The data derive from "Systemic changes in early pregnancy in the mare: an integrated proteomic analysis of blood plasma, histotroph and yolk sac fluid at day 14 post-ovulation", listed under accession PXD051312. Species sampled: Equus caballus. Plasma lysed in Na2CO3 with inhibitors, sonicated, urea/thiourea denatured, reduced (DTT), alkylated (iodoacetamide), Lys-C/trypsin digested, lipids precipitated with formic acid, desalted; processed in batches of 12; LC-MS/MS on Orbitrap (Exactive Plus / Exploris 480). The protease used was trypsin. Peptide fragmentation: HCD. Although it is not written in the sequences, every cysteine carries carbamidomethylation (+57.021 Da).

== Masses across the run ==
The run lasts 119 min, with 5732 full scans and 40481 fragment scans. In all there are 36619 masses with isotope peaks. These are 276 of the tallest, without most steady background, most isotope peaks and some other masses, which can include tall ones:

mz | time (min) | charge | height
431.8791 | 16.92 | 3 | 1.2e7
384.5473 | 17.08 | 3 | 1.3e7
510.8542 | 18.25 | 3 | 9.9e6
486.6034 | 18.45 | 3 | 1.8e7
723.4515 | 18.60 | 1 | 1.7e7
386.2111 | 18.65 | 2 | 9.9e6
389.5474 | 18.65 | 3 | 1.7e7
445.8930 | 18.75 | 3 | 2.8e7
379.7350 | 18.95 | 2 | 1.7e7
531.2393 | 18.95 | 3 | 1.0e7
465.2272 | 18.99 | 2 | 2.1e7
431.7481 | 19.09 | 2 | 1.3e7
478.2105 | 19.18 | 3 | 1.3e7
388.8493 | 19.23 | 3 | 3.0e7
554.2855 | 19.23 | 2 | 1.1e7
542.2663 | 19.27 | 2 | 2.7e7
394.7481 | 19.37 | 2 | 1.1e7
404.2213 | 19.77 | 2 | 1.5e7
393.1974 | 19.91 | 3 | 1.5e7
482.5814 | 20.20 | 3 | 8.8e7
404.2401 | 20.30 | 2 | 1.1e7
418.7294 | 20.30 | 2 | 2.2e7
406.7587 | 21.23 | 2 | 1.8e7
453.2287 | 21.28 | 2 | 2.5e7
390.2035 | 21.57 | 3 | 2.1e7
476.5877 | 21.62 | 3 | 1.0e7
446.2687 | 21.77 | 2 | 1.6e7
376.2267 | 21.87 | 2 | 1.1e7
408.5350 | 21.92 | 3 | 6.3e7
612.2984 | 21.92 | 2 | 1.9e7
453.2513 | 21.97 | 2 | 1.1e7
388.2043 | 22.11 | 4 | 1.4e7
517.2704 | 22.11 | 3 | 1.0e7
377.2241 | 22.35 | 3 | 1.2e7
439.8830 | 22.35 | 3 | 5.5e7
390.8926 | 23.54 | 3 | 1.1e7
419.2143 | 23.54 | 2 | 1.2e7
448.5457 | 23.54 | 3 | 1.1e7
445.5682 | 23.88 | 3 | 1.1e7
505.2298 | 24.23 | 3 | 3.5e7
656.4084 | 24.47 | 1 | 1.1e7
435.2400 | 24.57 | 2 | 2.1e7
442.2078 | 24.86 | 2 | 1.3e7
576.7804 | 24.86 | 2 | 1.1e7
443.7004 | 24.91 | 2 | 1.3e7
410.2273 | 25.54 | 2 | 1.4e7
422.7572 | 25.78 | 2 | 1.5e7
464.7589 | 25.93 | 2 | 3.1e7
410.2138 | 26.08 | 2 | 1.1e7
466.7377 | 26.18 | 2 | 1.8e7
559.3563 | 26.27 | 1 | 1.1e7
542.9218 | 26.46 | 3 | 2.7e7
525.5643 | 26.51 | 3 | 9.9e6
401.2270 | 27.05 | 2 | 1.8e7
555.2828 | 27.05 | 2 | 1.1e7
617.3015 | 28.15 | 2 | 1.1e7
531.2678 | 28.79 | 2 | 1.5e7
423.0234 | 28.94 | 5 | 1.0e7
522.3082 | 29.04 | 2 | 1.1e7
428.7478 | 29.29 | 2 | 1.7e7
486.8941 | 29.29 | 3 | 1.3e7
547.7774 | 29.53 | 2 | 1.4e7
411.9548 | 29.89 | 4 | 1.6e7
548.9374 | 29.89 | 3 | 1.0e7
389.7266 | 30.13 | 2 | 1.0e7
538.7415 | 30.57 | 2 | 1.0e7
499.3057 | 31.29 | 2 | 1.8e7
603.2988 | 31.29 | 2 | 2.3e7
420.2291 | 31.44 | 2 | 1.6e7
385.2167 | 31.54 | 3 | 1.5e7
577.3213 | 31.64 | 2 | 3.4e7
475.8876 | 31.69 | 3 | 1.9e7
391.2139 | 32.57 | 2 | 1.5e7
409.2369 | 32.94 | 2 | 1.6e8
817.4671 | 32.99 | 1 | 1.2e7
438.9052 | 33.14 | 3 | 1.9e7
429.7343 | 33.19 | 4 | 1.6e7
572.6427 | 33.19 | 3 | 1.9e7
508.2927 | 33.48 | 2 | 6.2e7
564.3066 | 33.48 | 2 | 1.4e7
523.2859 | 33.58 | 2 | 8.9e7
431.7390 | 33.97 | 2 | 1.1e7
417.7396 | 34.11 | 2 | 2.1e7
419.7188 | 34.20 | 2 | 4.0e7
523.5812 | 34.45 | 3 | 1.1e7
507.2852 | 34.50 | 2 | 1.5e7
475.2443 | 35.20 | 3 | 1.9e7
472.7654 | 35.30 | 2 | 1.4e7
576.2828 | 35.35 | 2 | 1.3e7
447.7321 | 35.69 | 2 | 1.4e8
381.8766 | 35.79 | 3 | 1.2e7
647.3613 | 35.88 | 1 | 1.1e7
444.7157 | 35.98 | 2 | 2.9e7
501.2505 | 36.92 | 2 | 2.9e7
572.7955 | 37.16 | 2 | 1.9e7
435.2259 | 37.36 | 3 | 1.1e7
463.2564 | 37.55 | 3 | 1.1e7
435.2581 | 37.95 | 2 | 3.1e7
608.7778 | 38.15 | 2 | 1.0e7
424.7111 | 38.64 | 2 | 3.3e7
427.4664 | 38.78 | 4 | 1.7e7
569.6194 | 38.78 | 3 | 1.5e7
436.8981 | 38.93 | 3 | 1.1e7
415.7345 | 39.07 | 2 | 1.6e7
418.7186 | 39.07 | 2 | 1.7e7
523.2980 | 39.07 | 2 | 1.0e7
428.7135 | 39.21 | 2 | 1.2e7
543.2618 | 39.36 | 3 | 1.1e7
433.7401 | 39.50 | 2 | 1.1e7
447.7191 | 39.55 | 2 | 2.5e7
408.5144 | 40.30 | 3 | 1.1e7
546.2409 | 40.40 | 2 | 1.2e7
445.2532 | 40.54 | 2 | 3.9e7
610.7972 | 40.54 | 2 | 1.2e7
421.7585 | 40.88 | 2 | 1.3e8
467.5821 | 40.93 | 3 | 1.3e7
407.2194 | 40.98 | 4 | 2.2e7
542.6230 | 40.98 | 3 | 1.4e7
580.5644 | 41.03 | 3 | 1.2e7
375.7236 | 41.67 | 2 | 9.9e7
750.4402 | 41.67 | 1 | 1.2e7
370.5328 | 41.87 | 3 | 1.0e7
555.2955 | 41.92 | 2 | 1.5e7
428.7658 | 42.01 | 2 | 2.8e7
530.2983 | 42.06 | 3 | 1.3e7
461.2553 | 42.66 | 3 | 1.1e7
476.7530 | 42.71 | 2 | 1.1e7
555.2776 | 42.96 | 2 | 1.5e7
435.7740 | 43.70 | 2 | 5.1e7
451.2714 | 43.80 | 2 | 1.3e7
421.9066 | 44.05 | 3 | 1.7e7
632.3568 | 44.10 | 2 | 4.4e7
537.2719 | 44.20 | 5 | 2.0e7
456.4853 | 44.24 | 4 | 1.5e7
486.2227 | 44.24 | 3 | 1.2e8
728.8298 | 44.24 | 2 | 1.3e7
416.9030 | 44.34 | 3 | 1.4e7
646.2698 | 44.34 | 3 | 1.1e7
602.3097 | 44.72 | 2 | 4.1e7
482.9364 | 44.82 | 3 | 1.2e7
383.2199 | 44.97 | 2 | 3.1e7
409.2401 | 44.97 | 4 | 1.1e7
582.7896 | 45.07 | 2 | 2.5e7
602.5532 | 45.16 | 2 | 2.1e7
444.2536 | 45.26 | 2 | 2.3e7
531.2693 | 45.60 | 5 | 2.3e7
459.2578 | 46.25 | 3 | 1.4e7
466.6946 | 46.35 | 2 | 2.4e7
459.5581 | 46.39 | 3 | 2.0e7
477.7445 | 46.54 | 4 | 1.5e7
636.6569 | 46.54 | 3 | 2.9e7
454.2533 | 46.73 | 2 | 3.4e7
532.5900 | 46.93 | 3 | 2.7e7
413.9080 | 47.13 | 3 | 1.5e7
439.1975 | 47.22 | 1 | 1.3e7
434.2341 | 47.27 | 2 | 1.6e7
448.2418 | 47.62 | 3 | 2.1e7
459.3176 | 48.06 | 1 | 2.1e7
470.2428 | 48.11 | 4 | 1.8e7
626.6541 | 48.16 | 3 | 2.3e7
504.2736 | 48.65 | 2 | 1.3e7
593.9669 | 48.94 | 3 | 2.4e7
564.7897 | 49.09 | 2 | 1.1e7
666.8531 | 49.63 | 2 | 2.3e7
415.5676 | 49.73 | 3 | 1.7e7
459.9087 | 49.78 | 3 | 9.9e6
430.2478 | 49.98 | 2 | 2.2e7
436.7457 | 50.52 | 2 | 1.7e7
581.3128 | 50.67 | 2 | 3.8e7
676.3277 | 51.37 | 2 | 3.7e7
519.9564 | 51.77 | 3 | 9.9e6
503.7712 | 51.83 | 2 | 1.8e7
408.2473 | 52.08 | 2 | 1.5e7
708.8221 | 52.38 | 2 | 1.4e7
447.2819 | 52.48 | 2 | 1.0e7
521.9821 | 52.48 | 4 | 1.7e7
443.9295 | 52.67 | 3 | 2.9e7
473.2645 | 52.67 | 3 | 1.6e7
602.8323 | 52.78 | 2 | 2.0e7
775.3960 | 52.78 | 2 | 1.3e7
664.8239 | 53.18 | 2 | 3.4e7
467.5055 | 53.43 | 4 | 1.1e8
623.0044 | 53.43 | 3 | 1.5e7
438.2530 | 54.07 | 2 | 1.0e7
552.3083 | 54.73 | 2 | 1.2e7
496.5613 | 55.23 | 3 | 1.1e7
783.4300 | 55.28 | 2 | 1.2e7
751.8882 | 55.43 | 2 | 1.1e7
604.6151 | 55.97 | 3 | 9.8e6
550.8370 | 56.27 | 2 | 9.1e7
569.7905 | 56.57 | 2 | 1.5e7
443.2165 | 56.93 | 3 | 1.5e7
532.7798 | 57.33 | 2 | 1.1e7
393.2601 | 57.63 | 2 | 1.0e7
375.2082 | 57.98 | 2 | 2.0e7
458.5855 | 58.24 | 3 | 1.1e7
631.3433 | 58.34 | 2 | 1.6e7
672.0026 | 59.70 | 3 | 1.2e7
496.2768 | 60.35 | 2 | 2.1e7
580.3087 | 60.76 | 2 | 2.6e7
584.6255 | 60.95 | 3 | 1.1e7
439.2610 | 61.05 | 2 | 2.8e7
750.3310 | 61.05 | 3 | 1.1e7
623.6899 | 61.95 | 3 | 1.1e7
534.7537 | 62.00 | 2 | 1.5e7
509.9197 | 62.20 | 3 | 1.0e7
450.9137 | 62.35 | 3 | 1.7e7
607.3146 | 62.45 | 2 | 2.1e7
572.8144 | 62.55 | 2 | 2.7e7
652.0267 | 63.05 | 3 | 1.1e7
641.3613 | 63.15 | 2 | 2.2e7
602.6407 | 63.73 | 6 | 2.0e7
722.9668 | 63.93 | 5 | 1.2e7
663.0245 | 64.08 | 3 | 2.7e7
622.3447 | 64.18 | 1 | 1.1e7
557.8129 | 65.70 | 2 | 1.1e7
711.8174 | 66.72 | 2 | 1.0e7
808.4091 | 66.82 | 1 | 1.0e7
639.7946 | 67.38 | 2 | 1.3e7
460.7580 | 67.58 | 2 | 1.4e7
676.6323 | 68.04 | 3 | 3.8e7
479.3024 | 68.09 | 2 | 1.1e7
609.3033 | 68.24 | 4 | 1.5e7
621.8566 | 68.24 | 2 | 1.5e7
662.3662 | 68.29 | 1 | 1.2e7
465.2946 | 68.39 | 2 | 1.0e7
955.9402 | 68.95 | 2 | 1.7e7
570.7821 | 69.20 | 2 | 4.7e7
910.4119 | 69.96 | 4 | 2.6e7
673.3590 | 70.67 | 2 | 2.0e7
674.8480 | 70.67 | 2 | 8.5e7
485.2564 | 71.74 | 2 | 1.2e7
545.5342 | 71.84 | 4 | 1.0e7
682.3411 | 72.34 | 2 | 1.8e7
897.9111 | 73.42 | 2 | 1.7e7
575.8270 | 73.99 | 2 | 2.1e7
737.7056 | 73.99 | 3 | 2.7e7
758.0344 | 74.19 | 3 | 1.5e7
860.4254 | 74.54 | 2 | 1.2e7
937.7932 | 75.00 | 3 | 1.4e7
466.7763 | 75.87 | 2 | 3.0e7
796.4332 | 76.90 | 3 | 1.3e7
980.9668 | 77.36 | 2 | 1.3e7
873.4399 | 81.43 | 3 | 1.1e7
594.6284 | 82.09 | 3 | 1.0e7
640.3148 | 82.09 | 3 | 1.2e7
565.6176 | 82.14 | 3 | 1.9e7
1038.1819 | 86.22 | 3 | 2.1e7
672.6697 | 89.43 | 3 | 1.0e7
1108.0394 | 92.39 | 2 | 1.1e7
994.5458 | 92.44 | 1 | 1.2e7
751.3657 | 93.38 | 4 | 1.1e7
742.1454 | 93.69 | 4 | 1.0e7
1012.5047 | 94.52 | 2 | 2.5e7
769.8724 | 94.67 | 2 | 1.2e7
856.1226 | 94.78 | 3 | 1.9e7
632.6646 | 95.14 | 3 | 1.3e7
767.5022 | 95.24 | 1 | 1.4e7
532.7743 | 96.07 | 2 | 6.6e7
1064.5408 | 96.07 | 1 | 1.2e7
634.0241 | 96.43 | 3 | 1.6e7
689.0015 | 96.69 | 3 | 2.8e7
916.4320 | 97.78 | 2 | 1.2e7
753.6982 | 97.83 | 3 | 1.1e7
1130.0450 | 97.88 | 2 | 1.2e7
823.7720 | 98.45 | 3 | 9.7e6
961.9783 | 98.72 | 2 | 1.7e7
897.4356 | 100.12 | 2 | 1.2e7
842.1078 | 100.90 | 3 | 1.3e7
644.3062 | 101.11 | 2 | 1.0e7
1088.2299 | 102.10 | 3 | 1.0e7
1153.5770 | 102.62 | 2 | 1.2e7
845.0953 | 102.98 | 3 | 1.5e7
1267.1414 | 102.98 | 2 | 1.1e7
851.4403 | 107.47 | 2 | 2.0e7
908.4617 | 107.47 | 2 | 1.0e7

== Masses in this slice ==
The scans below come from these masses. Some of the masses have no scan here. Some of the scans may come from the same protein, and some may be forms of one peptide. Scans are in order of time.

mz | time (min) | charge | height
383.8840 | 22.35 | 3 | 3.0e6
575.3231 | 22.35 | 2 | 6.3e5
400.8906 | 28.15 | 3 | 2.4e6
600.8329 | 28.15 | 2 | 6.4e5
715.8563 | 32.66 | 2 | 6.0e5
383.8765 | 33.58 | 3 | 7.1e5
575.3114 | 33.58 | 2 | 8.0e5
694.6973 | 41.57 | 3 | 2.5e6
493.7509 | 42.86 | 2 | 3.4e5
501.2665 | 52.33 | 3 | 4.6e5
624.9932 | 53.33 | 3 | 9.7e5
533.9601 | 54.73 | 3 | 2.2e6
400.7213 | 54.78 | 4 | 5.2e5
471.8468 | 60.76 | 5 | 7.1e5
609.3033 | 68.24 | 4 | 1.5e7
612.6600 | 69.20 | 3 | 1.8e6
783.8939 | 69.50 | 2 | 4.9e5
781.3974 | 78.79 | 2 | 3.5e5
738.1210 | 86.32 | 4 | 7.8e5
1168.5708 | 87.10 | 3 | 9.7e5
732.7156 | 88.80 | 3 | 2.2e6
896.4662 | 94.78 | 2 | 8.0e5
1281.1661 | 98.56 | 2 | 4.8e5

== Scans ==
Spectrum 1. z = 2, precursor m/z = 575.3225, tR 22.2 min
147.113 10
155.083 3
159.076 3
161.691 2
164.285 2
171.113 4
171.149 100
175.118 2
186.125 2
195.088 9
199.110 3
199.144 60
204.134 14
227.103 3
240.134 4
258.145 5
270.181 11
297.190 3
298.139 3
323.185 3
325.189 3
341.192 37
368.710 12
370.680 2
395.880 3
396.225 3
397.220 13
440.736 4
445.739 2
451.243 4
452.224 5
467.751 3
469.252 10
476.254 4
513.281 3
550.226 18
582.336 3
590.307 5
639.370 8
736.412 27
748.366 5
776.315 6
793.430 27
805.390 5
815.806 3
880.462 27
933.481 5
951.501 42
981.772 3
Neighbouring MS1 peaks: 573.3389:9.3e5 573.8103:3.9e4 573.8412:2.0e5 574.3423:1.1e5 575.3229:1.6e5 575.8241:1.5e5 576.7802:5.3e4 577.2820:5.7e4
Best candidate: VVASGPGLQHGK (confidence 99%)
Identified fragments: y1 (147.113), y2 (204.134), y3 (341.192), y4 (469.252), y5 (582.336), y7 (736.412), y7^2 (368.710), y8 (793.430), y8^2 (397.220), y9 (880.462), y9^2 (440.736), y10 (951.501), y10^2 (476.254), b2 (199.144), b3 (270.181), y2-H2O (186.125), y3-H2O (323.185), y4-H2O (451.243), y4-NH3 (452.224), y10-H2O (933.481), b5-H2O (396.225), a2 (171.149), int(GP) (155.083), int(AS) (159.076), int(VA) (171.113), int(HG) (195.088), int(VAS-H2O) (240.134), int(VAS) (258.145), int(GPGL) (325.189), int(PGLQHG) (590.307)

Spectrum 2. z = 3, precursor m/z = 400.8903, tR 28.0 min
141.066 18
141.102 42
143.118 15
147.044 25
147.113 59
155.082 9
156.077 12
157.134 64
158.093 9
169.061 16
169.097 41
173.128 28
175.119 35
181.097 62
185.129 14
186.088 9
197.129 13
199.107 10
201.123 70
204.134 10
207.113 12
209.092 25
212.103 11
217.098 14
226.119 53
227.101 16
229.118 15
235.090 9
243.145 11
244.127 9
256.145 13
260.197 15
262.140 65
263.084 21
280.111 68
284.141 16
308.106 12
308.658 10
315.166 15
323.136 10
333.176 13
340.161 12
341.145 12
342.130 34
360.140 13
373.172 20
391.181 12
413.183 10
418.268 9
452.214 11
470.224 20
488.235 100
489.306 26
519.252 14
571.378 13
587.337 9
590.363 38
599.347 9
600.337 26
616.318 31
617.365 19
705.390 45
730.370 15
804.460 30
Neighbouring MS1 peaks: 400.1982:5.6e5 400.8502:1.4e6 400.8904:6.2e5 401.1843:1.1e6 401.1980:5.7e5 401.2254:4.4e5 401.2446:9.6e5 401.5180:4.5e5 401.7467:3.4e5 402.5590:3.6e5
Best candidate: VEPAVDTSRVK (confidence 99%)
Identified fragments: y1 (147.113), y5 (590.363), y6 (705.390), y7 (804.460), b2 (229.118), a2 (201.123)

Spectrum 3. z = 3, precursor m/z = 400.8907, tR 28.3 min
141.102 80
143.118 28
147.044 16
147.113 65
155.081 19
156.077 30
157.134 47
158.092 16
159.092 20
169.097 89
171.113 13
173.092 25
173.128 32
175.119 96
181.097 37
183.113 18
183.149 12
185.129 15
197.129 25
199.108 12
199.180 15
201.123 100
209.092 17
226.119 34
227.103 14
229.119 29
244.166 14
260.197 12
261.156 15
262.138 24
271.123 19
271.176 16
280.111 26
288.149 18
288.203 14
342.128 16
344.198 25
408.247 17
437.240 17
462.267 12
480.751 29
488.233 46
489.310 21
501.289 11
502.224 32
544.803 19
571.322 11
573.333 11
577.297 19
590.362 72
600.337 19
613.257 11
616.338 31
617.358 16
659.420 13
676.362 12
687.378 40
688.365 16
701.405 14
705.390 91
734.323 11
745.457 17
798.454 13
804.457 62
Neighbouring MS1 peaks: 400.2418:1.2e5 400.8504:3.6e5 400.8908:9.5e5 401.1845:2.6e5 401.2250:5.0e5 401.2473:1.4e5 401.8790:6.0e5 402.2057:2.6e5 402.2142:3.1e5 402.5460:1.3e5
Same precursor as scan 2 and at about the same time. Shared peaks include that scan's b2, y1, y5, y6 and y7.
Best candidate: VEPAVDTSRVK (confidence 99%)
Identified fragments: y1 (147.113), y4 (489.310), y5 (590.362), y6 (705.390), y7 (804.457), b2 (229.119), y5-NH3 (573.333), y6-H2O (687.378), y6-NH3 (688.365), a2 (201.123)

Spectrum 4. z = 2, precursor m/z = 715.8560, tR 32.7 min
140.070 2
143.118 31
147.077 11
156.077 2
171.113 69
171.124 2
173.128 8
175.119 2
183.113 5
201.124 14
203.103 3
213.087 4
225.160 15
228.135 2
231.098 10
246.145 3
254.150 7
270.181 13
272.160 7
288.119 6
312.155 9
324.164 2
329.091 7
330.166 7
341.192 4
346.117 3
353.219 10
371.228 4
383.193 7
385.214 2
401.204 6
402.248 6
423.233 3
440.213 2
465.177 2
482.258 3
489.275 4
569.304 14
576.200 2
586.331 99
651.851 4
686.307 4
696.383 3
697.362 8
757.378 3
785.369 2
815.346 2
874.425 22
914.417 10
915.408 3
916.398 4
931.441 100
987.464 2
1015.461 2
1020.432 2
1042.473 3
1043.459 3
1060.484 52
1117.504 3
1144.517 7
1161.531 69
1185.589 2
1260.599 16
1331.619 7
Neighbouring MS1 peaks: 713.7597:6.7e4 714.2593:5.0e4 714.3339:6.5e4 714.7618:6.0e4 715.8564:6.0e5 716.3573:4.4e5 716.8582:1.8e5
Best candidate: VAVTEGCQPSRVQ (confidence 99%)
Identified fragments: y1 (147.077), y2 (246.145), y3 (402.248), y4 (489.275), y5 (586.331), y7 (874.425), y8 (931.441), y9 (1060.484), y10 (1161.531), y11 (1260.599), b2 (171.113), b3 (270.181), b4 (371.228), y2-H2O (228.135), y5-NH3 (569.304), y6-H2O (696.383), y6-NH3 (697.362), y8-NH3 (914.417), y9-H2O (1042.473), y9-NH3 (1043.459), b4-H2O (353.219), b5-H2O (482.258), a2 (143.118), int(VT-CO) (173.128), int(VT-H2O) (183.113), int(VT) (201.124), int(TE-CO) (203.103), int(TE-H2O) (213.087), int(TE) (231.098), int(AVT-H2O) (254.150), int(AVT) (272.160), int(TEG) (288.119), int(VTE-H2O) (312.155), int(VTE) (330.166), int(PSR) (341.192), int(GCQ) (346.117), int(AVTE) (401.204)

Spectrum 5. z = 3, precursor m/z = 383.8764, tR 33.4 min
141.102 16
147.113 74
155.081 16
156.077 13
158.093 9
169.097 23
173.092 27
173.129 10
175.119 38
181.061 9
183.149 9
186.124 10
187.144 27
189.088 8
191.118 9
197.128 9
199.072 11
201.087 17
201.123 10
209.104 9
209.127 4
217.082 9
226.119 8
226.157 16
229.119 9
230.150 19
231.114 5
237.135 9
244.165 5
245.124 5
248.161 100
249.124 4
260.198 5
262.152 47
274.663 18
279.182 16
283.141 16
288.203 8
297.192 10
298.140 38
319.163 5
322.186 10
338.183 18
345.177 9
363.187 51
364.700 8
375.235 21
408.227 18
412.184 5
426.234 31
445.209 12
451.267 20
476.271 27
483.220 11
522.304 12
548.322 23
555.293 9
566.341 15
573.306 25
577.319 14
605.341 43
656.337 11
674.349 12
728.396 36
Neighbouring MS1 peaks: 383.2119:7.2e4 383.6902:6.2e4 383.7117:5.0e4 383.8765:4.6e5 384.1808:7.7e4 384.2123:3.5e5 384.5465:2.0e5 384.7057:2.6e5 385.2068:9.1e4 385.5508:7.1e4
Best candidate: KPAEFTIDTK (confidence 99%)
Identified fragments: y1 (147.113), y2 (248.161), y3 (363.187), y4 (476.271), y5 (577.319), b2 (226.157), b3 (297.192), b4 (426.234), b5 (573.306), b6 (674.349), y2-H2O (230.150), y3-H2O (345.177), y3-H2O^2 (173.092), b2-NH3 (209.127), b3-H2O (279.182), b4-H2O (408.227), b5-H2O (555.293), b6-H2O (656.337), int(PA-CO) (141.102), int(PA) (169.097), int(DT-CO) (189.088), int(DT-H2O) (199.072), int(AE) (201.087), int(ID-CO) (201.123), int(DT) (217.082), int(ID) (229.119), int(FT-H2O) (231.114), int(FT) (249.124), int(PAE) (298.140), int(PAEF) (445.209)

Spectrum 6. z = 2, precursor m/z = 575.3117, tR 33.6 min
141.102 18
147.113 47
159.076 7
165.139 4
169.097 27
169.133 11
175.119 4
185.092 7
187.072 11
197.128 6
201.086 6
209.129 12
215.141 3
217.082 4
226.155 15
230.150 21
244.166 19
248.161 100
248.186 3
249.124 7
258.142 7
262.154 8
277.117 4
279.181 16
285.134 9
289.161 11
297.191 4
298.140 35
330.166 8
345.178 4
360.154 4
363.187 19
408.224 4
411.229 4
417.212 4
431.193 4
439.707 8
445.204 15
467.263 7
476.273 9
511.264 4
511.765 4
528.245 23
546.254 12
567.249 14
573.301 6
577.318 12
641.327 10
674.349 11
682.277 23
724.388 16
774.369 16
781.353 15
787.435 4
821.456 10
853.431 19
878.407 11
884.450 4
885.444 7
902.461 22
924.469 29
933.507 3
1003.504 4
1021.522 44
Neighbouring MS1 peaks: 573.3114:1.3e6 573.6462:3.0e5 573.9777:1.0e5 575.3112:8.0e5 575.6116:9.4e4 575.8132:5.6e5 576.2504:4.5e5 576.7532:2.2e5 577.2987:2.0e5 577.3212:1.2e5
Same neutral mass as scan 5, at another charge and at about the same time. Shared peaks include scan 5's b3, b5, b6, y1, y2, y3, y4 and y5.
Best candidate: KPAEFTIDTK (confidence 99%)
Identified fragments: y1 (147.113), y2 (248.161), y3 (363.187), y4 (476.273), y5 (577.318), y5^2 (289.161), y6 (724.388), y7 (853.431), y8 (924.469), y9 (1021.522), y9^2 (511.264), b2 (226.155), b3 (297.191), b5 (573.301), b6 (674.349), b7 (787.435), b8 (902.461), b9 (1003.504), y2-H2O (230.150), y3-H2O (345.178), b2-NH3 (209.129), b3-H2O (279.181), b4-H2O (408.224), b8-H2O (884.450), b8-NH3 (885.444), int(PA-CO) (141.102), int(PA) (169.097), int(TI-H2O) (197.128), int(AE) (201.086), int(TI) (215.141), int(DT) (217.082), int(FT) (249.124), int(EF) (277.117), int(PAE) (298.140), int(TID) (330.166), int(PAEFT) (546.254), y9^2+i (511.765)

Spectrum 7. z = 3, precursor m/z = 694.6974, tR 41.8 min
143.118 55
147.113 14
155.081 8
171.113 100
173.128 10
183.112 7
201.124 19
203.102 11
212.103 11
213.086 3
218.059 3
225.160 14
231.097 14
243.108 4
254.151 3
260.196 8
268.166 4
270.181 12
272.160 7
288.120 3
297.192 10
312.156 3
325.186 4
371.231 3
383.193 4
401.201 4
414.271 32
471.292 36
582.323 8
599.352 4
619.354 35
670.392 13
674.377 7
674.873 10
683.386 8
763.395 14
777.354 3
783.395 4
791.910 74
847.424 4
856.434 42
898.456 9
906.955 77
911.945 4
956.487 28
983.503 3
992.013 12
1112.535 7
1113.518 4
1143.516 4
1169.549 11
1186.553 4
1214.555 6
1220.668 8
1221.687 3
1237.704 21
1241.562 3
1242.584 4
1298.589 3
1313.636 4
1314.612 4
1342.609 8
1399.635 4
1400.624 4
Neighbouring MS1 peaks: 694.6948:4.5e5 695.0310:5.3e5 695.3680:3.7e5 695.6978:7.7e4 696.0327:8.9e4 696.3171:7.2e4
Against scan 4, the neutral mass is about 651.37 Da heavier. The peaks in common include that scan's b2, b3 and b4. Shifted by that mass: scan 4's y5 to 1237.704 (y12 here).
Best candidate: VAVTEGCQPSRVQAQGPGLK (confidence 99%)
Identified fragments: y1 (147.113), y2 (260.196), y4 (414.271), y5 (471.292), y6 (599.352), y7 (670.392), y12 (1237.704), y12^2 (619.354), y13^2 (683.386), y14^2 (763.395), y15^2 (791.910), y16^2 (856.434), y17^2 (906.955), y18^2 (956.487), y19^2 (992.013), b2 (171.113), b3 (270.181), b4 (371.231), b18^2 (911.945), y6-NH3 (582.323), y12-NH3 (1220.668), y13-H2O^2 (674.377), y13-NH3^2 (674.873), y15-NH3^2 (783.395), y16-H2O^2 (847.424), y19-NH3^2 (983.503), a2 (143.118), int(GP) (155.081), int(VT-CO) (173.128), int(VT-H2O) (183.112), int(VT) (201.124), int(TE-CO) (203.102), int(GPG) (212.103), int(TE-H2O) (213.086), int(GC) (218.059), int(TE) (231.097), int(AVT-H2O) (254.151), int(PGL) (268.166), int(AVT) (272.160), int(TEG) (288.120), int(GPGL) (325.186), int(AVTE) (401.201)

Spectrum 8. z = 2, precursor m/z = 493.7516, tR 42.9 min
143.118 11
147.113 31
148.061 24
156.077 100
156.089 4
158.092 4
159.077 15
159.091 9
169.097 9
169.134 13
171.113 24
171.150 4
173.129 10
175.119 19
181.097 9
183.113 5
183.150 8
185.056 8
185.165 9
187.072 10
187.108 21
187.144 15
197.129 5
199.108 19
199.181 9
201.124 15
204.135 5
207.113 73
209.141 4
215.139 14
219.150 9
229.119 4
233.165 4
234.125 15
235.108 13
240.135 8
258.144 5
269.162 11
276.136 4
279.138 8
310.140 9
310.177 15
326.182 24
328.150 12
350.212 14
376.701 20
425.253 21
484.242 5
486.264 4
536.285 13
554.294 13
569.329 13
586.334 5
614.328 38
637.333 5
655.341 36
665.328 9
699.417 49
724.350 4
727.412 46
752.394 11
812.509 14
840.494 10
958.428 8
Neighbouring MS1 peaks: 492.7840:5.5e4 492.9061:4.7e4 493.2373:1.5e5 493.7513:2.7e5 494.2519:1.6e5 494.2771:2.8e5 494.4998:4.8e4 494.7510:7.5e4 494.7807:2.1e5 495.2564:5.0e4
Best candidate: YAPTEVGLH (confidence 99%)
Identified fragments: y1 (156.077), y2 (269.162), y3 (326.182), y4 (425.253), y5 (554.294), y6 (655.341), y7 (752.394), y7^2 (376.701), b2 (235.108), y5-H2O (536.285), y6-H2O (637.333), a2 (207.113), int(PTE-H2O) (310.140), int(PTE) (328.150), int(PTEVG) (484.242)

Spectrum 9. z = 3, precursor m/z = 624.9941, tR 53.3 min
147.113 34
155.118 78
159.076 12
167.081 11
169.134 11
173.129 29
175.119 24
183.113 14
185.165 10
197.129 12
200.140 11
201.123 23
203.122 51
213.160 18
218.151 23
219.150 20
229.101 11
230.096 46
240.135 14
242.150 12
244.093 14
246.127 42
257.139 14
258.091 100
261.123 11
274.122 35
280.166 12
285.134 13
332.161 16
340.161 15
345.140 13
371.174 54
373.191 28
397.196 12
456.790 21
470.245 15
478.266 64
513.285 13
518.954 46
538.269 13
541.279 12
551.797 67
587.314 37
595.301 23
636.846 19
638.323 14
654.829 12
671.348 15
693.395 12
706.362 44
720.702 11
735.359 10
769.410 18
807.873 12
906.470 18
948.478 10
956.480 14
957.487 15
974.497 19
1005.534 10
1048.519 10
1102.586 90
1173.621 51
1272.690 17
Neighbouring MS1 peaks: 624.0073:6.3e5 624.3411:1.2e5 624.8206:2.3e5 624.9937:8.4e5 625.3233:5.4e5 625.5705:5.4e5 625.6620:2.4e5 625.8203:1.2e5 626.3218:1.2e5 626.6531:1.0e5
Best candidate: VMPCLVAPVAGRESSTAK (confidence 90%)
Identified fragments: y1 (147.113), y2 (218.151), y9 (906.470), y10 (1005.534), y11 (1102.586), y11^2 (551.797), y12 (1173.621), y12^2 (587.314), y13 (1272.690), y13^2 (636.846), y14^2 (693.395), y2-H2O (200.140), y2-NH3 (201.123), a2 (203.122), int(PCL) (371.174), int(CLV) (373.191), int(PCLV) (470.245), int(PCLVA) (541.279)

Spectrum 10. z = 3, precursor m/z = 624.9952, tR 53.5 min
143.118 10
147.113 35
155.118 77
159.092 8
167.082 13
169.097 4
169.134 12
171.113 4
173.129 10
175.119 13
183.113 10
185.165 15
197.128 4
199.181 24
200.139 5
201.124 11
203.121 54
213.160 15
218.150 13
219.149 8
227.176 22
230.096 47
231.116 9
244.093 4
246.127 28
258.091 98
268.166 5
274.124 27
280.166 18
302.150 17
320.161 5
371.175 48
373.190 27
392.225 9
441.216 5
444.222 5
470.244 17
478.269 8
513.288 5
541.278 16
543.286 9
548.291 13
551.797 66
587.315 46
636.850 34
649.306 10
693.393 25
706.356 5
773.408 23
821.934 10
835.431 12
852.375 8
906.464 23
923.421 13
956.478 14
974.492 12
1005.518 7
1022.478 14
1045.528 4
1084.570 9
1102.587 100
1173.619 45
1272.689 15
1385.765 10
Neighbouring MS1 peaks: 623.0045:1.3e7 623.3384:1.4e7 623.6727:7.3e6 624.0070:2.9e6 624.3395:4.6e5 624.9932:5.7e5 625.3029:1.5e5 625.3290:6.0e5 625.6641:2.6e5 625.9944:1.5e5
Same precursor as scan 9 and at about the same time. Recurring here: scan 9's y9, y11, y11^2, y12, y12^2, y13, y13^2 and y14^2.
Best candidate: VMPCLVAPVAGRESSTAK (confidence 99%)
Identified fragments: y1 (147.113), y2 (218.150), y8 (835.431), y9 (906.464), y11 (1102.587), y11^2 (551.797), y12 (1173.619), y12^2 (587.315), y13 (1272.689), y13^2 (636.850), y14 (1385.765), y14^2 (693.393), y15^2 (773.408), y16^2 (821.934), y16^3 (548.291), b2 (231.116), y2-H2O (200.139), y2-NH3 (201.124), y11-H2O (1084.570), y11-NH3^2 (543.286), a2 (203.121), int(VA-CO) (143.118), int(AP) (169.097), int(PV-CO) (169.134), int(VA) (171.113), int(LV-CO) (185.165), int(PV) (197.128), int(LV) (213.160), int(PC-CO) (230.096), int(CL-CO) (246.127), int(PC) (258.091), int(VAP) (268.166), int(CL) (274.124), int(PCL) (371.175), int(CLV) (373.190), int(PCLV) (470.244), int(PCLVA) (541.278)

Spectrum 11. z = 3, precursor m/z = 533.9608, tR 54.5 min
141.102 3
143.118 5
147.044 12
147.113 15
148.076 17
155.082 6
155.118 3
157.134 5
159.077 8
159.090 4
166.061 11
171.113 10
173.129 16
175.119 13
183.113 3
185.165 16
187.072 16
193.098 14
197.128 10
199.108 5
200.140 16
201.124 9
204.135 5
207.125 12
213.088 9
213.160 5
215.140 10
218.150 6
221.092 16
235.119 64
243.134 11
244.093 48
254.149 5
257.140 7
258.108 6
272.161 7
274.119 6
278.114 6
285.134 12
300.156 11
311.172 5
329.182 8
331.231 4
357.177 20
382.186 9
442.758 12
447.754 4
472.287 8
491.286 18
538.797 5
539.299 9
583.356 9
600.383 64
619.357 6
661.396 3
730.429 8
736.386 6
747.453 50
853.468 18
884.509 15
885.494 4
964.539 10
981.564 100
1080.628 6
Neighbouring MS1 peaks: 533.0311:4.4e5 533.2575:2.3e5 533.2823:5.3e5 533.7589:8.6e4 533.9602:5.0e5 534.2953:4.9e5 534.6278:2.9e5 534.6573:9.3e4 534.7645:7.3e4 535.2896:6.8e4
Best candidate: YGGELVPHFPTRVK (confidence 99%)
Identified fragments: y1 (147.113), y5 (600.383), y6 (747.453), y7 (884.509), y7^2 (442.758), y8 (981.564), y8^2 (491.286), y9 (1080.628), b2 (221.092), b3 (278.114), y5-NH3 (583.356), y6-NH3 (730.429), y8-NH3 (964.539), a2 (193.098), int(GGE) (244.093), int(GEL) (300.156), int(GGEL) (357.177), int(PHF) (382.186), int(PHFPTR) (736.386)

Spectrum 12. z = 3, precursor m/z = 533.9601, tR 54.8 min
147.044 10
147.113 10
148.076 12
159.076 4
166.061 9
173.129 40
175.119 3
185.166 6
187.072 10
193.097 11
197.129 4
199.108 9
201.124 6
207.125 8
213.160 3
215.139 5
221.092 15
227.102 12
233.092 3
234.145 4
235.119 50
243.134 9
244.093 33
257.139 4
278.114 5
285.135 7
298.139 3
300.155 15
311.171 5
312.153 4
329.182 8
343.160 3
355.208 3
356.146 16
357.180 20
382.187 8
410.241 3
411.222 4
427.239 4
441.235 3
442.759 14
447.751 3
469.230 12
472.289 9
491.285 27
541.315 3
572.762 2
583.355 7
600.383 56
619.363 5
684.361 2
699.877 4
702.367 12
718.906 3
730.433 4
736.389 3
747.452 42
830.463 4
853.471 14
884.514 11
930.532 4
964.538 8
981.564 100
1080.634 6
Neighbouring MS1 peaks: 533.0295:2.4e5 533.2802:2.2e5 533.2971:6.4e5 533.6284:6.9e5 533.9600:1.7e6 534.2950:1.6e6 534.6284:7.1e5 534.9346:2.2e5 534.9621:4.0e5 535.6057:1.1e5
Same precursor as scan 11 and at about the same time. Shared peaks include scan 11's y1, y5, y6, y7, y7^2, y8, y8^2 and y9.
Best candidate: YGGELVPHFPTRVK (confidence 99%)
Identified fragments: y1 (147.113), y5 (600.383), y6 (747.452), y7 (884.514), y7^2 (442.759), y8 (981.564), y8^2 (491.285), y9 (1080.634), y13^2 (718.906), b2 (221.092), b3 (278.114), y5-NH3 (583.355), y6-NH3 (730.433), y8-NH3 (964.538), a2 (193.097), int(GE-CO) (159.076), int(LV-CO) (185.166), int(GE) (187.072), int(VP) (197.129), int(PT) (199.108), int(PH-CO) (207.125), int(LV) (213.160), int(EL-CO) (215.139), int(PH) (235.119), int(EL) (243.134), int(GGE) (244.093), int(HF-CO) (257.139), int(HF) (285.135), int(GEL) (300.155), int(PTR) (355.208), int(GGEL) (357.180), int(PHF) (382.187), int(PHFPTR) (736.389)

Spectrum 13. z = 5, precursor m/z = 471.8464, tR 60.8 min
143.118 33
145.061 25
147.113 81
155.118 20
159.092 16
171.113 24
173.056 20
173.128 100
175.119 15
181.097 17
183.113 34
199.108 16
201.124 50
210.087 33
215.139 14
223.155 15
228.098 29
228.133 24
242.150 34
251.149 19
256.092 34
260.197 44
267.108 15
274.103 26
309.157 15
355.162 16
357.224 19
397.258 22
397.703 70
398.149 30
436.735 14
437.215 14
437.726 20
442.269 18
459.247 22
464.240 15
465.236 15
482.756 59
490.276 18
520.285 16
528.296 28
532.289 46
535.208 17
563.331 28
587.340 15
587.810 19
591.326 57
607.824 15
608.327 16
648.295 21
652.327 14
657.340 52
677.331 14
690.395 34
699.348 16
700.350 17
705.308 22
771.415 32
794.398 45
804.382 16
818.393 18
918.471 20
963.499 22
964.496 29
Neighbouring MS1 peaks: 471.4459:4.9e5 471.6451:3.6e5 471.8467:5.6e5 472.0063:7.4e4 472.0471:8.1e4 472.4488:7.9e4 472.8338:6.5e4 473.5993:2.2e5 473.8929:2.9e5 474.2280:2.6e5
Best candidate: DGTVTVRYAPTEVGLHEMHIK picked at isotope +2 (confidence 99%)
Identified fragments: y1 (147.113), y2 (260.197), y3 (397.258), y4 (528.296), y5 (657.340), y6 (794.398), y6^2 (397.703), y8 (964.496), y8^2 (482.756), y9^2 (532.289), y12^3 (464.240), b2 (173.056), b3 (274.103), y10-H2O^2 (587.810), b3-H2O (256.092), b4-H2O (355.162), b8-H2O^2 (437.726), a2 (145.061), int(GL-CO) (143.118), int(GL) (171.113), int(TV-CO) (173.128), int(PT-H2O) (181.097), int(TV-H2O) (183.113), int(PT) (199.108), int(TV) (201.124), int(LH-CO) (223.155), int(LH) (251.149), int(HE) (267.108), int(TVR) (357.224), int(HEM) (398.149), int(GLHE) (437.215), int(VRYA) (490.276), int(TVRY) (520.285), int(HEMH) (535.208)

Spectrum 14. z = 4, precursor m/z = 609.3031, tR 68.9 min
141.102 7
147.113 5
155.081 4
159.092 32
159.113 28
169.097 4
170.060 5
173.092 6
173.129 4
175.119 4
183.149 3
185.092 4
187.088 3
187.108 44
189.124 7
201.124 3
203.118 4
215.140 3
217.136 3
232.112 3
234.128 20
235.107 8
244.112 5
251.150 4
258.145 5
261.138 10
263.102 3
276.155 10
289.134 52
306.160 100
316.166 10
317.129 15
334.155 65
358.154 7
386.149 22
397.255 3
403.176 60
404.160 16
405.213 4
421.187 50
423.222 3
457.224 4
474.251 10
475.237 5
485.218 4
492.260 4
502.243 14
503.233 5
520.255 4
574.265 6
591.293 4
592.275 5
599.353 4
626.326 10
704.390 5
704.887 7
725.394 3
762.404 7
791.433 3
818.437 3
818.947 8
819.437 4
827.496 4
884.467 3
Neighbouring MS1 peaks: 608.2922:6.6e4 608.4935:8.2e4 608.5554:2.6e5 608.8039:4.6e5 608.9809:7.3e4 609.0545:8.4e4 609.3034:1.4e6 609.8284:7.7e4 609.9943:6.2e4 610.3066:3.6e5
Best candidate: EATTDFMIDSRPLTQ(deam)VGGDHIK picked at isotope +2 (confidence 35%) / EATTDFMIDSRPLTQVGGDHIK picked at isotope +3 (confidence 25%)
Identified fragments, taking the likeliest candidate: y1 (147.113), y3 (397.255), y6 (626.326), y7 (725.394), y13^2 (704.887), y14^2 (762.404), y15^2 (818.947), y16^2 (884.467), b4 (403.176), y5-H2O^2 (276.155), a2 (173.092)

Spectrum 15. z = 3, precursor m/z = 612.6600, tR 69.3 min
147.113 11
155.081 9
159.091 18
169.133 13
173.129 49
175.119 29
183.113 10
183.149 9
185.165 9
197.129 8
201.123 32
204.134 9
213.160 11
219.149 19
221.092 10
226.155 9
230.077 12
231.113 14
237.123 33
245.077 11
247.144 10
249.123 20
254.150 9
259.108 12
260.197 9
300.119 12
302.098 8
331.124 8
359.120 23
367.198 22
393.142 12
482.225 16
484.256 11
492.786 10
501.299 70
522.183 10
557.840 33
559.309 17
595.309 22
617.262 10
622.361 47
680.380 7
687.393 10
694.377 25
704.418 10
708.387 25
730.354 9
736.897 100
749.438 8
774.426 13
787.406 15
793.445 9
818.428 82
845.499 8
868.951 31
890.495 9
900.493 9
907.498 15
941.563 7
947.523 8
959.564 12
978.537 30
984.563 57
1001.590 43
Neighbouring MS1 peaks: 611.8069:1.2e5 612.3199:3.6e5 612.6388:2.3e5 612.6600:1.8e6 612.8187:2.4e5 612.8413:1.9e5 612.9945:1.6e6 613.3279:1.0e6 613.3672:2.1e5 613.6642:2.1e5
Best candidate: VTYGGDEIPLSPYRIR (confidence 99%)
Identified fragments: y1 (175.119), y5 (704.418), y8 (1001.590), y8^2 (501.299), y9^2 (557.840), y10^2 (622.361), y12^2 (708.387), y13^2 (736.897), y14^2 (818.428), y15^2 (868.951), b2 (201.123), y5-NH3 (687.393), y6-NH3 (774.426), y8-NH3 (984.563), y8-NH3^2 (492.786), b2-H2O (183.113), a2 (173.129), int(YG) (221.092), int(GGD) (230.077), int(DE) (245.077), int(GDE) (302.098), int(GGDE) (359.120), int(YGGD) (393.142)

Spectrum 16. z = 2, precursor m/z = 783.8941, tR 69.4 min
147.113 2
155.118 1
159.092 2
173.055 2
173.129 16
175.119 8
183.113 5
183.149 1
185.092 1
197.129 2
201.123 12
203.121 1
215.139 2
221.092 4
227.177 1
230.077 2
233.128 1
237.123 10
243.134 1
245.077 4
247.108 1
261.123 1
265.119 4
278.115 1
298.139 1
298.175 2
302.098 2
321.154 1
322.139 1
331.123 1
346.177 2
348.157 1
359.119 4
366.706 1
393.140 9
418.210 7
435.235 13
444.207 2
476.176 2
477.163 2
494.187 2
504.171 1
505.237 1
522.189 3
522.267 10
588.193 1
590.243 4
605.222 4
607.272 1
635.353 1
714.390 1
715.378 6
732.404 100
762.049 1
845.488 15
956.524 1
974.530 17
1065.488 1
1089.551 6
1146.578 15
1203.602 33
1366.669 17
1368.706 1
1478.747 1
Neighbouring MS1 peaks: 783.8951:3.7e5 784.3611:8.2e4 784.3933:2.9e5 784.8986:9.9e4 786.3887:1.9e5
Relative to scan 15, the neutral mass is about 269.18 Da lighter. Shared peaks include that scan's b2 and y1. Shifted by that mass: that scan's y5 to 435.235 (y3 here), y8 to 732.404 (y6 here).
Best candidate: VTYGGDEIPLSPYR (confidence 99%)
Identified fragments: y1 (175.119), y3 (435.235), y4 (522.267), y5 (635.353), y6 (732.404), y7 (845.488), y8 (974.530), y9 (1089.551), y10 (1146.578), y11 (1203.602), y12 (1366.669), b2 (201.123), y2-NH3 (321.154), y3-NH3 (418.210), y4-NH3 (505.237), y6-H2O (714.390), y6-NH3 (715.378), y8-H2O (956.524), b2-H2O (183.113), b3-H2O (346.177), a2 (173.129), int(GD) (173.055), int(SP) (185.092), int(EI-CO) (215.139), int(YG) (221.092), int(GGD) (230.077), int(PY-CO) (233.128), int(TY-CO) (237.123), int(EI) (243.134), int(DE) (245.077), int(TY-H2O) (247.108), int(PY) (261.123), int(TY) (265.119), int(YGG) (278.115), int(PLS) (298.175), int(GDE) (302.098), int(TYG) (322.139), int(SPY) (348.157), int(GGDE) (359.119), int(YGGD) (393.140)

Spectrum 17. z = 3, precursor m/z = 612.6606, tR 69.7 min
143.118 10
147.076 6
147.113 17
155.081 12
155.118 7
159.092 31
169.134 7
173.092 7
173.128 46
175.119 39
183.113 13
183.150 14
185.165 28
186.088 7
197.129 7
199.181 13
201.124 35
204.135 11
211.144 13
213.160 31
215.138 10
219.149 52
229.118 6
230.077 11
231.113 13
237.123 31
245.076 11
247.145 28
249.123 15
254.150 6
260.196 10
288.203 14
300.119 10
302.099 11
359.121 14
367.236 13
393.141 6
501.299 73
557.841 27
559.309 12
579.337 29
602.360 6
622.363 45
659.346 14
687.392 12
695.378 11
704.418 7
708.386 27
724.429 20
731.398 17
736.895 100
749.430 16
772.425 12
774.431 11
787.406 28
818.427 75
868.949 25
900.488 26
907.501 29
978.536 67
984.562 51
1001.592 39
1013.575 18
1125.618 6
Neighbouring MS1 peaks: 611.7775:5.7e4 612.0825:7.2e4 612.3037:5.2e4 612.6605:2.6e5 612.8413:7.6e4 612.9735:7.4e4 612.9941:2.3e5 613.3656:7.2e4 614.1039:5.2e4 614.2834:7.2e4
The same precursor as scan 15 and at about the same time. Recurring here: that scan's y8, y8^2, y9^2, y10^2, y12^2, y13^2, y14^2 and y15^2.
Best candidate: VTYGGDEIPLSPYRIR (confidence 99%)
Identified fragments: y1 (175.119), y2 (288.203), y5 (704.418), y8 (1001.592), y8^2 (501.299), y9^2 (557.841), y10^2 (622.363), y12^2 (708.386), y13^2 (736.895), y14^2 (818.427), y15^2 (868.949), b2 (201.124), y5-NH3 (687.392), y6-NH3 (774.431), y8-NH3 (984.562), b2-H2O (183.113), a2 (173.128), int(IP-CO) (183.150), int(IP) (211.144), int(GGD) (230.077), int(DE) (245.076), int(GDE) (302.099), int(GGDE) (359.121), int(YGGD) (393.141)

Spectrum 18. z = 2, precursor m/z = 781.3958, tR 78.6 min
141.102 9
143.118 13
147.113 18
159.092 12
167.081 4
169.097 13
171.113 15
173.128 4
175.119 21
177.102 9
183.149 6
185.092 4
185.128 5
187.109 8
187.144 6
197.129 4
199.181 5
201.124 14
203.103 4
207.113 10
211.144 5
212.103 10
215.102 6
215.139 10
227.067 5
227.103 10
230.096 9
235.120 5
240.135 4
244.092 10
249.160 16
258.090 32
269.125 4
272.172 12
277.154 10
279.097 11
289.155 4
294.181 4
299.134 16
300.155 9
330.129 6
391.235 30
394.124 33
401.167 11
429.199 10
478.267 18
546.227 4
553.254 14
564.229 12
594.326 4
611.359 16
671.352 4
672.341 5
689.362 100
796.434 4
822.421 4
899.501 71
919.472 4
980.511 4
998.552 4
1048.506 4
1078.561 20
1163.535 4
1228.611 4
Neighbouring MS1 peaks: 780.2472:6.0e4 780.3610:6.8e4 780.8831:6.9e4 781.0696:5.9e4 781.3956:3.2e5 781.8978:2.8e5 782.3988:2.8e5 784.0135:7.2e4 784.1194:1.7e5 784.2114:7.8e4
Best candidate: VAYDDVPIPNSPFK (confidence 99%)
Identified fragments: y1 (147.113), y2 (294.181), y3 (391.235), y4 (478.267), y6 (689.362), y8 (899.501), y11 (1228.611), b2 (171.113), b5 (564.229), y2-NH3 (277.154), y6-H2O (671.352), y6-NH3 (672.341), a2 (143.118), int(SP-H2O) (167.081), int(PI-CO) (183.149), int(SP) (185.092), int(DV-CO) (187.109), int(VP) (197.129), int(PI) (211.144), int(PN) (212.103), int(DV) (215.102), int(YD) (279.097), int(PNS) (299.134), int(DDV) (330.129), int(YDD) (394.124)

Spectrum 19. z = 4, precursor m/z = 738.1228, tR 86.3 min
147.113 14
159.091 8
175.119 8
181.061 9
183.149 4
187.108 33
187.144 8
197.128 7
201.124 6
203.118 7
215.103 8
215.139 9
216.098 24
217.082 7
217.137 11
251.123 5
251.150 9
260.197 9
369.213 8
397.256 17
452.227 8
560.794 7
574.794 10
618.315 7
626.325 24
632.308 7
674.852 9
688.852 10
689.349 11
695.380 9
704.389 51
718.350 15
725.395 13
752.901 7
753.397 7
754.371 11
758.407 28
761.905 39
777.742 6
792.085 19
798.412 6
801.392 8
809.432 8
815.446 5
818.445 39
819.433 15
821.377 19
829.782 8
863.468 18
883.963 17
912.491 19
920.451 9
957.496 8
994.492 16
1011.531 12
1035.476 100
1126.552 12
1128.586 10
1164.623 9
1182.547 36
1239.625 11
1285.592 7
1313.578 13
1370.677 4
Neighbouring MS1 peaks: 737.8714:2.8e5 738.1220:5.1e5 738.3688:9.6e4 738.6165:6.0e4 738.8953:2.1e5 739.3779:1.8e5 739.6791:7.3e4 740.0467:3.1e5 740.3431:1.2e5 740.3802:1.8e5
Best candidate: DVFREATTDFMIDSRPLTQVGGDHIK picked at isotope +1 (confidence 99%)
Identified fragments: y1 (147.113), y2 (260.197), y3 (397.256), y6 (626.325), y7 (725.395), y13^2 (704.389), y14^2 (761.905), y15^2 (818.445), y16^2 (883.963), y17^2 (957.496), b2 (215.103), b6 (718.350), b8 (920.451), b9 (1035.476), b10 (1182.547), b11 (1313.578), y13-H2O^2 (695.380), y14-H2O^2 (752.901), y14-NH3^2 (753.397), y15-H2O^2 (809.432), b4-NH3^2 (251.123), b7-H2O (801.392), a2 (187.108), a11 (1285.592), int(LT-CO) (187.144), int(LT-H2O) (197.128), int(LT) (215.139), int(TD) (217.082), int(HI) (251.150)

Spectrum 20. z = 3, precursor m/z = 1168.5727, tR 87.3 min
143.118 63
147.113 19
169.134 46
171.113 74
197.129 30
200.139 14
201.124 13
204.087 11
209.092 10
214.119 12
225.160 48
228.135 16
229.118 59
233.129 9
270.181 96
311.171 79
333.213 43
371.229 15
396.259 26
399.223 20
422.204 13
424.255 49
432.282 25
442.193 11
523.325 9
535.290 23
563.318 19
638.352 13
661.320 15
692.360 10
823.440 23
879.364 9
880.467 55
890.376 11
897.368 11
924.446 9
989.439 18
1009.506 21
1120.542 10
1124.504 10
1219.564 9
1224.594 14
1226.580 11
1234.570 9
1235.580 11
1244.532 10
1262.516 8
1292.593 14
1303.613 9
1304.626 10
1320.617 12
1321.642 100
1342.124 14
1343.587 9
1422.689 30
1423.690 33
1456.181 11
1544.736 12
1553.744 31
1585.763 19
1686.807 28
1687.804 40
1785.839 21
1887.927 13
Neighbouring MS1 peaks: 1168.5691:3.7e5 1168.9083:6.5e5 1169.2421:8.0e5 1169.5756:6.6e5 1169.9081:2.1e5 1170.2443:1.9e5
Best candidate: GLVEPVNIVDNGDGTHTVTYTPSQEGPYMVSVK (confidence 99%)
Identified fragments: y1 (147.113), y3 (333.213), y4 (432.282), y5 (563.318), y7 (823.440), y8 (880.467), y9 (1009.506), y11 (1224.594), y12 (1321.642), y12^2 (661.320), y13 (1422.689), y14 (1585.763), y15 (1686.807), y23^2 (1234.570), b2 (171.113), b3 (270.181), b4 (399.223), y10-NH3 (1120.542), y29-NH3^2 (1544.736), b7-NH3 (692.360), a2 (143.118), a4 (371.229), int(PV-CO) (169.134), int(PV) (197.129), int(NI-CO) (200.139), int(TV) (201.124), int(VN) (214.119), int(NI) (228.135), int(VE) (229.118), int(PVN) (311.171), int(PVNI) (424.255), int(PSQE) (442.193), int(PVNIV) (523.325), int(PVNIVD) (638.352), y13+i (1423.690), y15+i (1687.804)

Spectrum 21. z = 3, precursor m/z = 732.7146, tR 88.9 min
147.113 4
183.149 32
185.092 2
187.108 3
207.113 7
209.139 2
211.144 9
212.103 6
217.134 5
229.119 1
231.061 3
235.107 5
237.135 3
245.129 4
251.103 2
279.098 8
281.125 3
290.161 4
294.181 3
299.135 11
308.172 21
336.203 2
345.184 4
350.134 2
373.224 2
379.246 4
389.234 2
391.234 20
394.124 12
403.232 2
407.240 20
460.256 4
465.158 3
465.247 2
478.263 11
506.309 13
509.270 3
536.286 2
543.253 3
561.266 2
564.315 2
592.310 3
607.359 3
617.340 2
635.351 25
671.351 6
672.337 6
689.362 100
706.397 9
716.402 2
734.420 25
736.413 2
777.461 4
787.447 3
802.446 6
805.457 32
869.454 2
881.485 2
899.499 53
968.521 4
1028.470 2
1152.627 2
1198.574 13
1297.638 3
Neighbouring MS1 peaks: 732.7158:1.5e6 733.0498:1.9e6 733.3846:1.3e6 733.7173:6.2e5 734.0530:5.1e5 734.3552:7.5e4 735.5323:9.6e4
Compared with scan 18, the neutral mass is about 634.34 Da heavier. The peaks in common include that scan's y1, y2, y3, y4, y6 and y8. Shifted by that mass: scan 18's b2 to 805.457 (b8 here), b5 to 1198.574 (b11 here).
Best candidate: GLHVVEVAYDDVPIPNSPFK (confidence 99%)
Identified fragments: y1 (147.113), y2 (294.181), y3 (391.234), y4 (478.263), y5 (592.310), y6 (689.362), y6^2 (345.184), y7 (802.446), y8 (899.499), b3 (308.172), b4 (407.240), b5 (506.309), b6 (635.351), b7 (734.420), b8 (805.457), b8^2 (403.232), b9 (968.521), b11 (1198.574), b12 (1297.638), y3-H2O (373.224), y4-H2O (460.256), y6-H2O (671.351), y6-NH3 (672.337), y8-H2O (881.485), b3-H2O (290.161), b4-H2O (389.234), b6-H2O (617.340), b7-H2O (716.402), b8-H2O (787.447), a4 (379.246), a6 (607.359), a8 (777.461), int(PI-CO) (183.149), int(SP) (185.092), int(AY-CO) (207.113), int(HV-CO) (209.139), int(PI) (211.144), int(PN) (212.103), int(PF-CO) (217.134), int(VE) (229.119), int(DD) (231.061), int(AY) (235.107), int(HV) (237.135), int(PF) (245.129), int(YD-CO) (251.103), int(YD) (279.098), int(PNS-H2O) (281.125), int(PNS) (299.135), int(HVV) (336.203), int(AYD) (350.134), int(YDD) (394.124), int(AYDD) (465.158), int(HVVE) (465.247), int(PIPNS) (509.270), int(PNSPF) (543.253)

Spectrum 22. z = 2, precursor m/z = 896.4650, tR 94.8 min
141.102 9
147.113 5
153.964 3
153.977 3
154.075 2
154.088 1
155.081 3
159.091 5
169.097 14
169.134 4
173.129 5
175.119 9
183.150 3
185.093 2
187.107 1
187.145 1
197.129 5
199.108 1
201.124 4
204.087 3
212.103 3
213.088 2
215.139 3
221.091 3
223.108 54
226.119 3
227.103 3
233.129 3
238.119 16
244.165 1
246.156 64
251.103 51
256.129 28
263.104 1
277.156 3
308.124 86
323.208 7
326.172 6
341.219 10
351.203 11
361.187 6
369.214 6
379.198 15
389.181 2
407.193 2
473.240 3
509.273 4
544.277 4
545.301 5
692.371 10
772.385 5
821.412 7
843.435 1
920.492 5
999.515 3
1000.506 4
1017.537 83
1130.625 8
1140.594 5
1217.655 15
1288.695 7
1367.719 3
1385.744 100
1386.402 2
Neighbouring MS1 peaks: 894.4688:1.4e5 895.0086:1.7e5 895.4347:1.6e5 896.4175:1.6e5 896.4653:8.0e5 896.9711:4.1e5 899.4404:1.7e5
Best candidate: SYGVPASLPVEFAIDAR (confidence 99%)
Identified fragments: y1 (175.119), y2 (246.156), y3 (361.187), y5 (545.301), y6 (692.371), y7 (821.412), y8 (920.492), y9 (1017.537), y9^2 (509.273), y10 (1130.625), y11 (1217.655), y12 (1288.695), y13 (1385.744), b2 (251.103), b3 (308.124), b4 (407.193), y9-NH3 (1000.506), b4-H2O (389.181), a2 (223.108), a4 (379.198), int(PA-CO) (141.102), int(PA) (169.097), int(VP-CO) (169.134), int(SL-CO) (173.129), int(VP) (197.129), int(SL) (201.124), int(YG) (221.091), int(PAS-H2O) (238.119), int(PAS) (256.129), int(PVE) (326.172), int(PASL) (369.214), int(PVEF) (473.240), int(PVEFA) (544.277)

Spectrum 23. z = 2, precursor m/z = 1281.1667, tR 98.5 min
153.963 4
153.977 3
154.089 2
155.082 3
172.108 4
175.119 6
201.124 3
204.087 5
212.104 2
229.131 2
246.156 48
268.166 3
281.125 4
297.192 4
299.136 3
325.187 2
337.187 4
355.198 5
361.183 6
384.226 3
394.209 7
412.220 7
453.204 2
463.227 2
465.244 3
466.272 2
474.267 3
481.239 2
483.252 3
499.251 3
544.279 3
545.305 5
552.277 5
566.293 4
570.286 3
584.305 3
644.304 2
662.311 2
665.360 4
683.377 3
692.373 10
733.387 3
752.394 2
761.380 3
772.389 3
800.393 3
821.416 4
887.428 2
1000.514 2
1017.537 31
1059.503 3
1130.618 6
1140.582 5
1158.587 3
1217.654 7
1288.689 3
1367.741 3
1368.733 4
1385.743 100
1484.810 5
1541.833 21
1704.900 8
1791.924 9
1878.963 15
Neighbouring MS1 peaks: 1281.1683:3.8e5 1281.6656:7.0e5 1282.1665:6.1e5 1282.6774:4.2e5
Against scan 22, the neutral mass is about 769.40 Da heavier. Recurring here: that scan's y5, y6, y7, y9, y10, y11, y12 and y13.
Best candidate: VTASGPGLSSYGVPASLPVEFAIDAR (confidence 99%)
Identified fragments: y1 (175.119), y2 (246.156), y3 (361.183), y4 (474.267), y5 (545.305), y6 (692.373), y7 (821.416), y9 (1017.537), y10 (1130.618), y11 (1217.654), y12 (1288.689), y13 (1385.743), y14 (1484.810), y15 (1541.833), y16 (1704.900), y17 (1791.924), y18 (1878.963), b2 (201.124), b7 (570.286), b8 (683.377), y2-NH3 (229.131), y9-NH3 (1000.514), y13-H2O (1367.741), b7-H2O (552.277), b8-H2O (665.360), b9-H2O (752.394), b12-H2O (1059.503), b13-H2O (1158.587), int(GP) (155.082), int(GPG) (212.104), int(PGL) (268.166), int(SGPG) (299.136), int(GPGL) (325.187), int(PGLS) (355.198), int(PVEFA) (544.279), y13-H2O+i (1368.733)

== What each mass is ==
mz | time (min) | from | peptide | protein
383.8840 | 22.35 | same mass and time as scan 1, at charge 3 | VVASGPGLQHGK | FLNB
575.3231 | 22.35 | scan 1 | VVASGPGLQHGK | FLNB
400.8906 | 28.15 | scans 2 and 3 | VEPAVDTSRVK | FLNB
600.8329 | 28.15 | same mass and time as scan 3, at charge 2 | VEPAVDTSRVK | FLNB
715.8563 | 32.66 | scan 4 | VAVTEGCQPSRVQ | FLNB
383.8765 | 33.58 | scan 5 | KPAEFTIDTK | FLNB
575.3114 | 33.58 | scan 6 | KPAEFTIDTK | FLNB
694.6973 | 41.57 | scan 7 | VAVTEGCQPSRVQAQGPGLK | FLNB
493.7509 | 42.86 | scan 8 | YAPTEVGLH | FLNB
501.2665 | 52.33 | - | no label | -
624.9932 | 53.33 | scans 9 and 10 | VMPCLVAPVAGRESSTAK | FLNB
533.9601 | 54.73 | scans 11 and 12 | YGGELVPHFPTRVK | FLNB
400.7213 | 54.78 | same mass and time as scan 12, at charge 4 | YGGELVPHFPTRVK | FLNB
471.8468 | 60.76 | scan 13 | DGTVTVRYAPTEVGLHEMHIK picked at isotope +2 | FLNB
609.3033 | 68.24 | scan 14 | EATTDFMIDSRPLTQ(deam)VGGDHIK picked at isotope +2 (only a guess) | FLNB, if the peptide is right
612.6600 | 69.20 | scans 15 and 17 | VTYGGDEIPLSPYRIR | FLNB
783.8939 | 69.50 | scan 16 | VTYGGDEIPLSPYR | FLNB
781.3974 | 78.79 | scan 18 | VAYDDVPIPNSPFK | FLNB
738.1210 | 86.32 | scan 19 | DVFREATTDFMIDSRPLTQVGGDHIK picked at isotope +1 | FLNB
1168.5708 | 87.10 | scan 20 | GLVEPVNIVDNGDGTHTVTYTPSQEGPYMVSVK | FLNB
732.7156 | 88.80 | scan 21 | GLHVVEVAYDDVPIPNSPFK | FLNB
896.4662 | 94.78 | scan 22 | SYGVPASLPVEFAIDAR | FLNB
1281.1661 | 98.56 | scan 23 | VTASGPGLSSYGVPASLPVEFAIDAR | FLNB

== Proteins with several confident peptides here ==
- Scans 1, 2, 3, 4, 5, 6, 7, 8, 9, 10, 11, 12, 13, 15, 16, 17, 18, 19, 20, 21, 22 and 23: 17 peptides of Filamin B (FLNB, A0A5F5PVA4). These scans cover residues 988-1005, 1057-1066, 1136-1147, 1208-1232, 1242-1267, 1300-1339, 1495-1527, 1551-1576, 1623-1638 and 1812-1832 of its 2633 residues. Scan 14 may belong here too.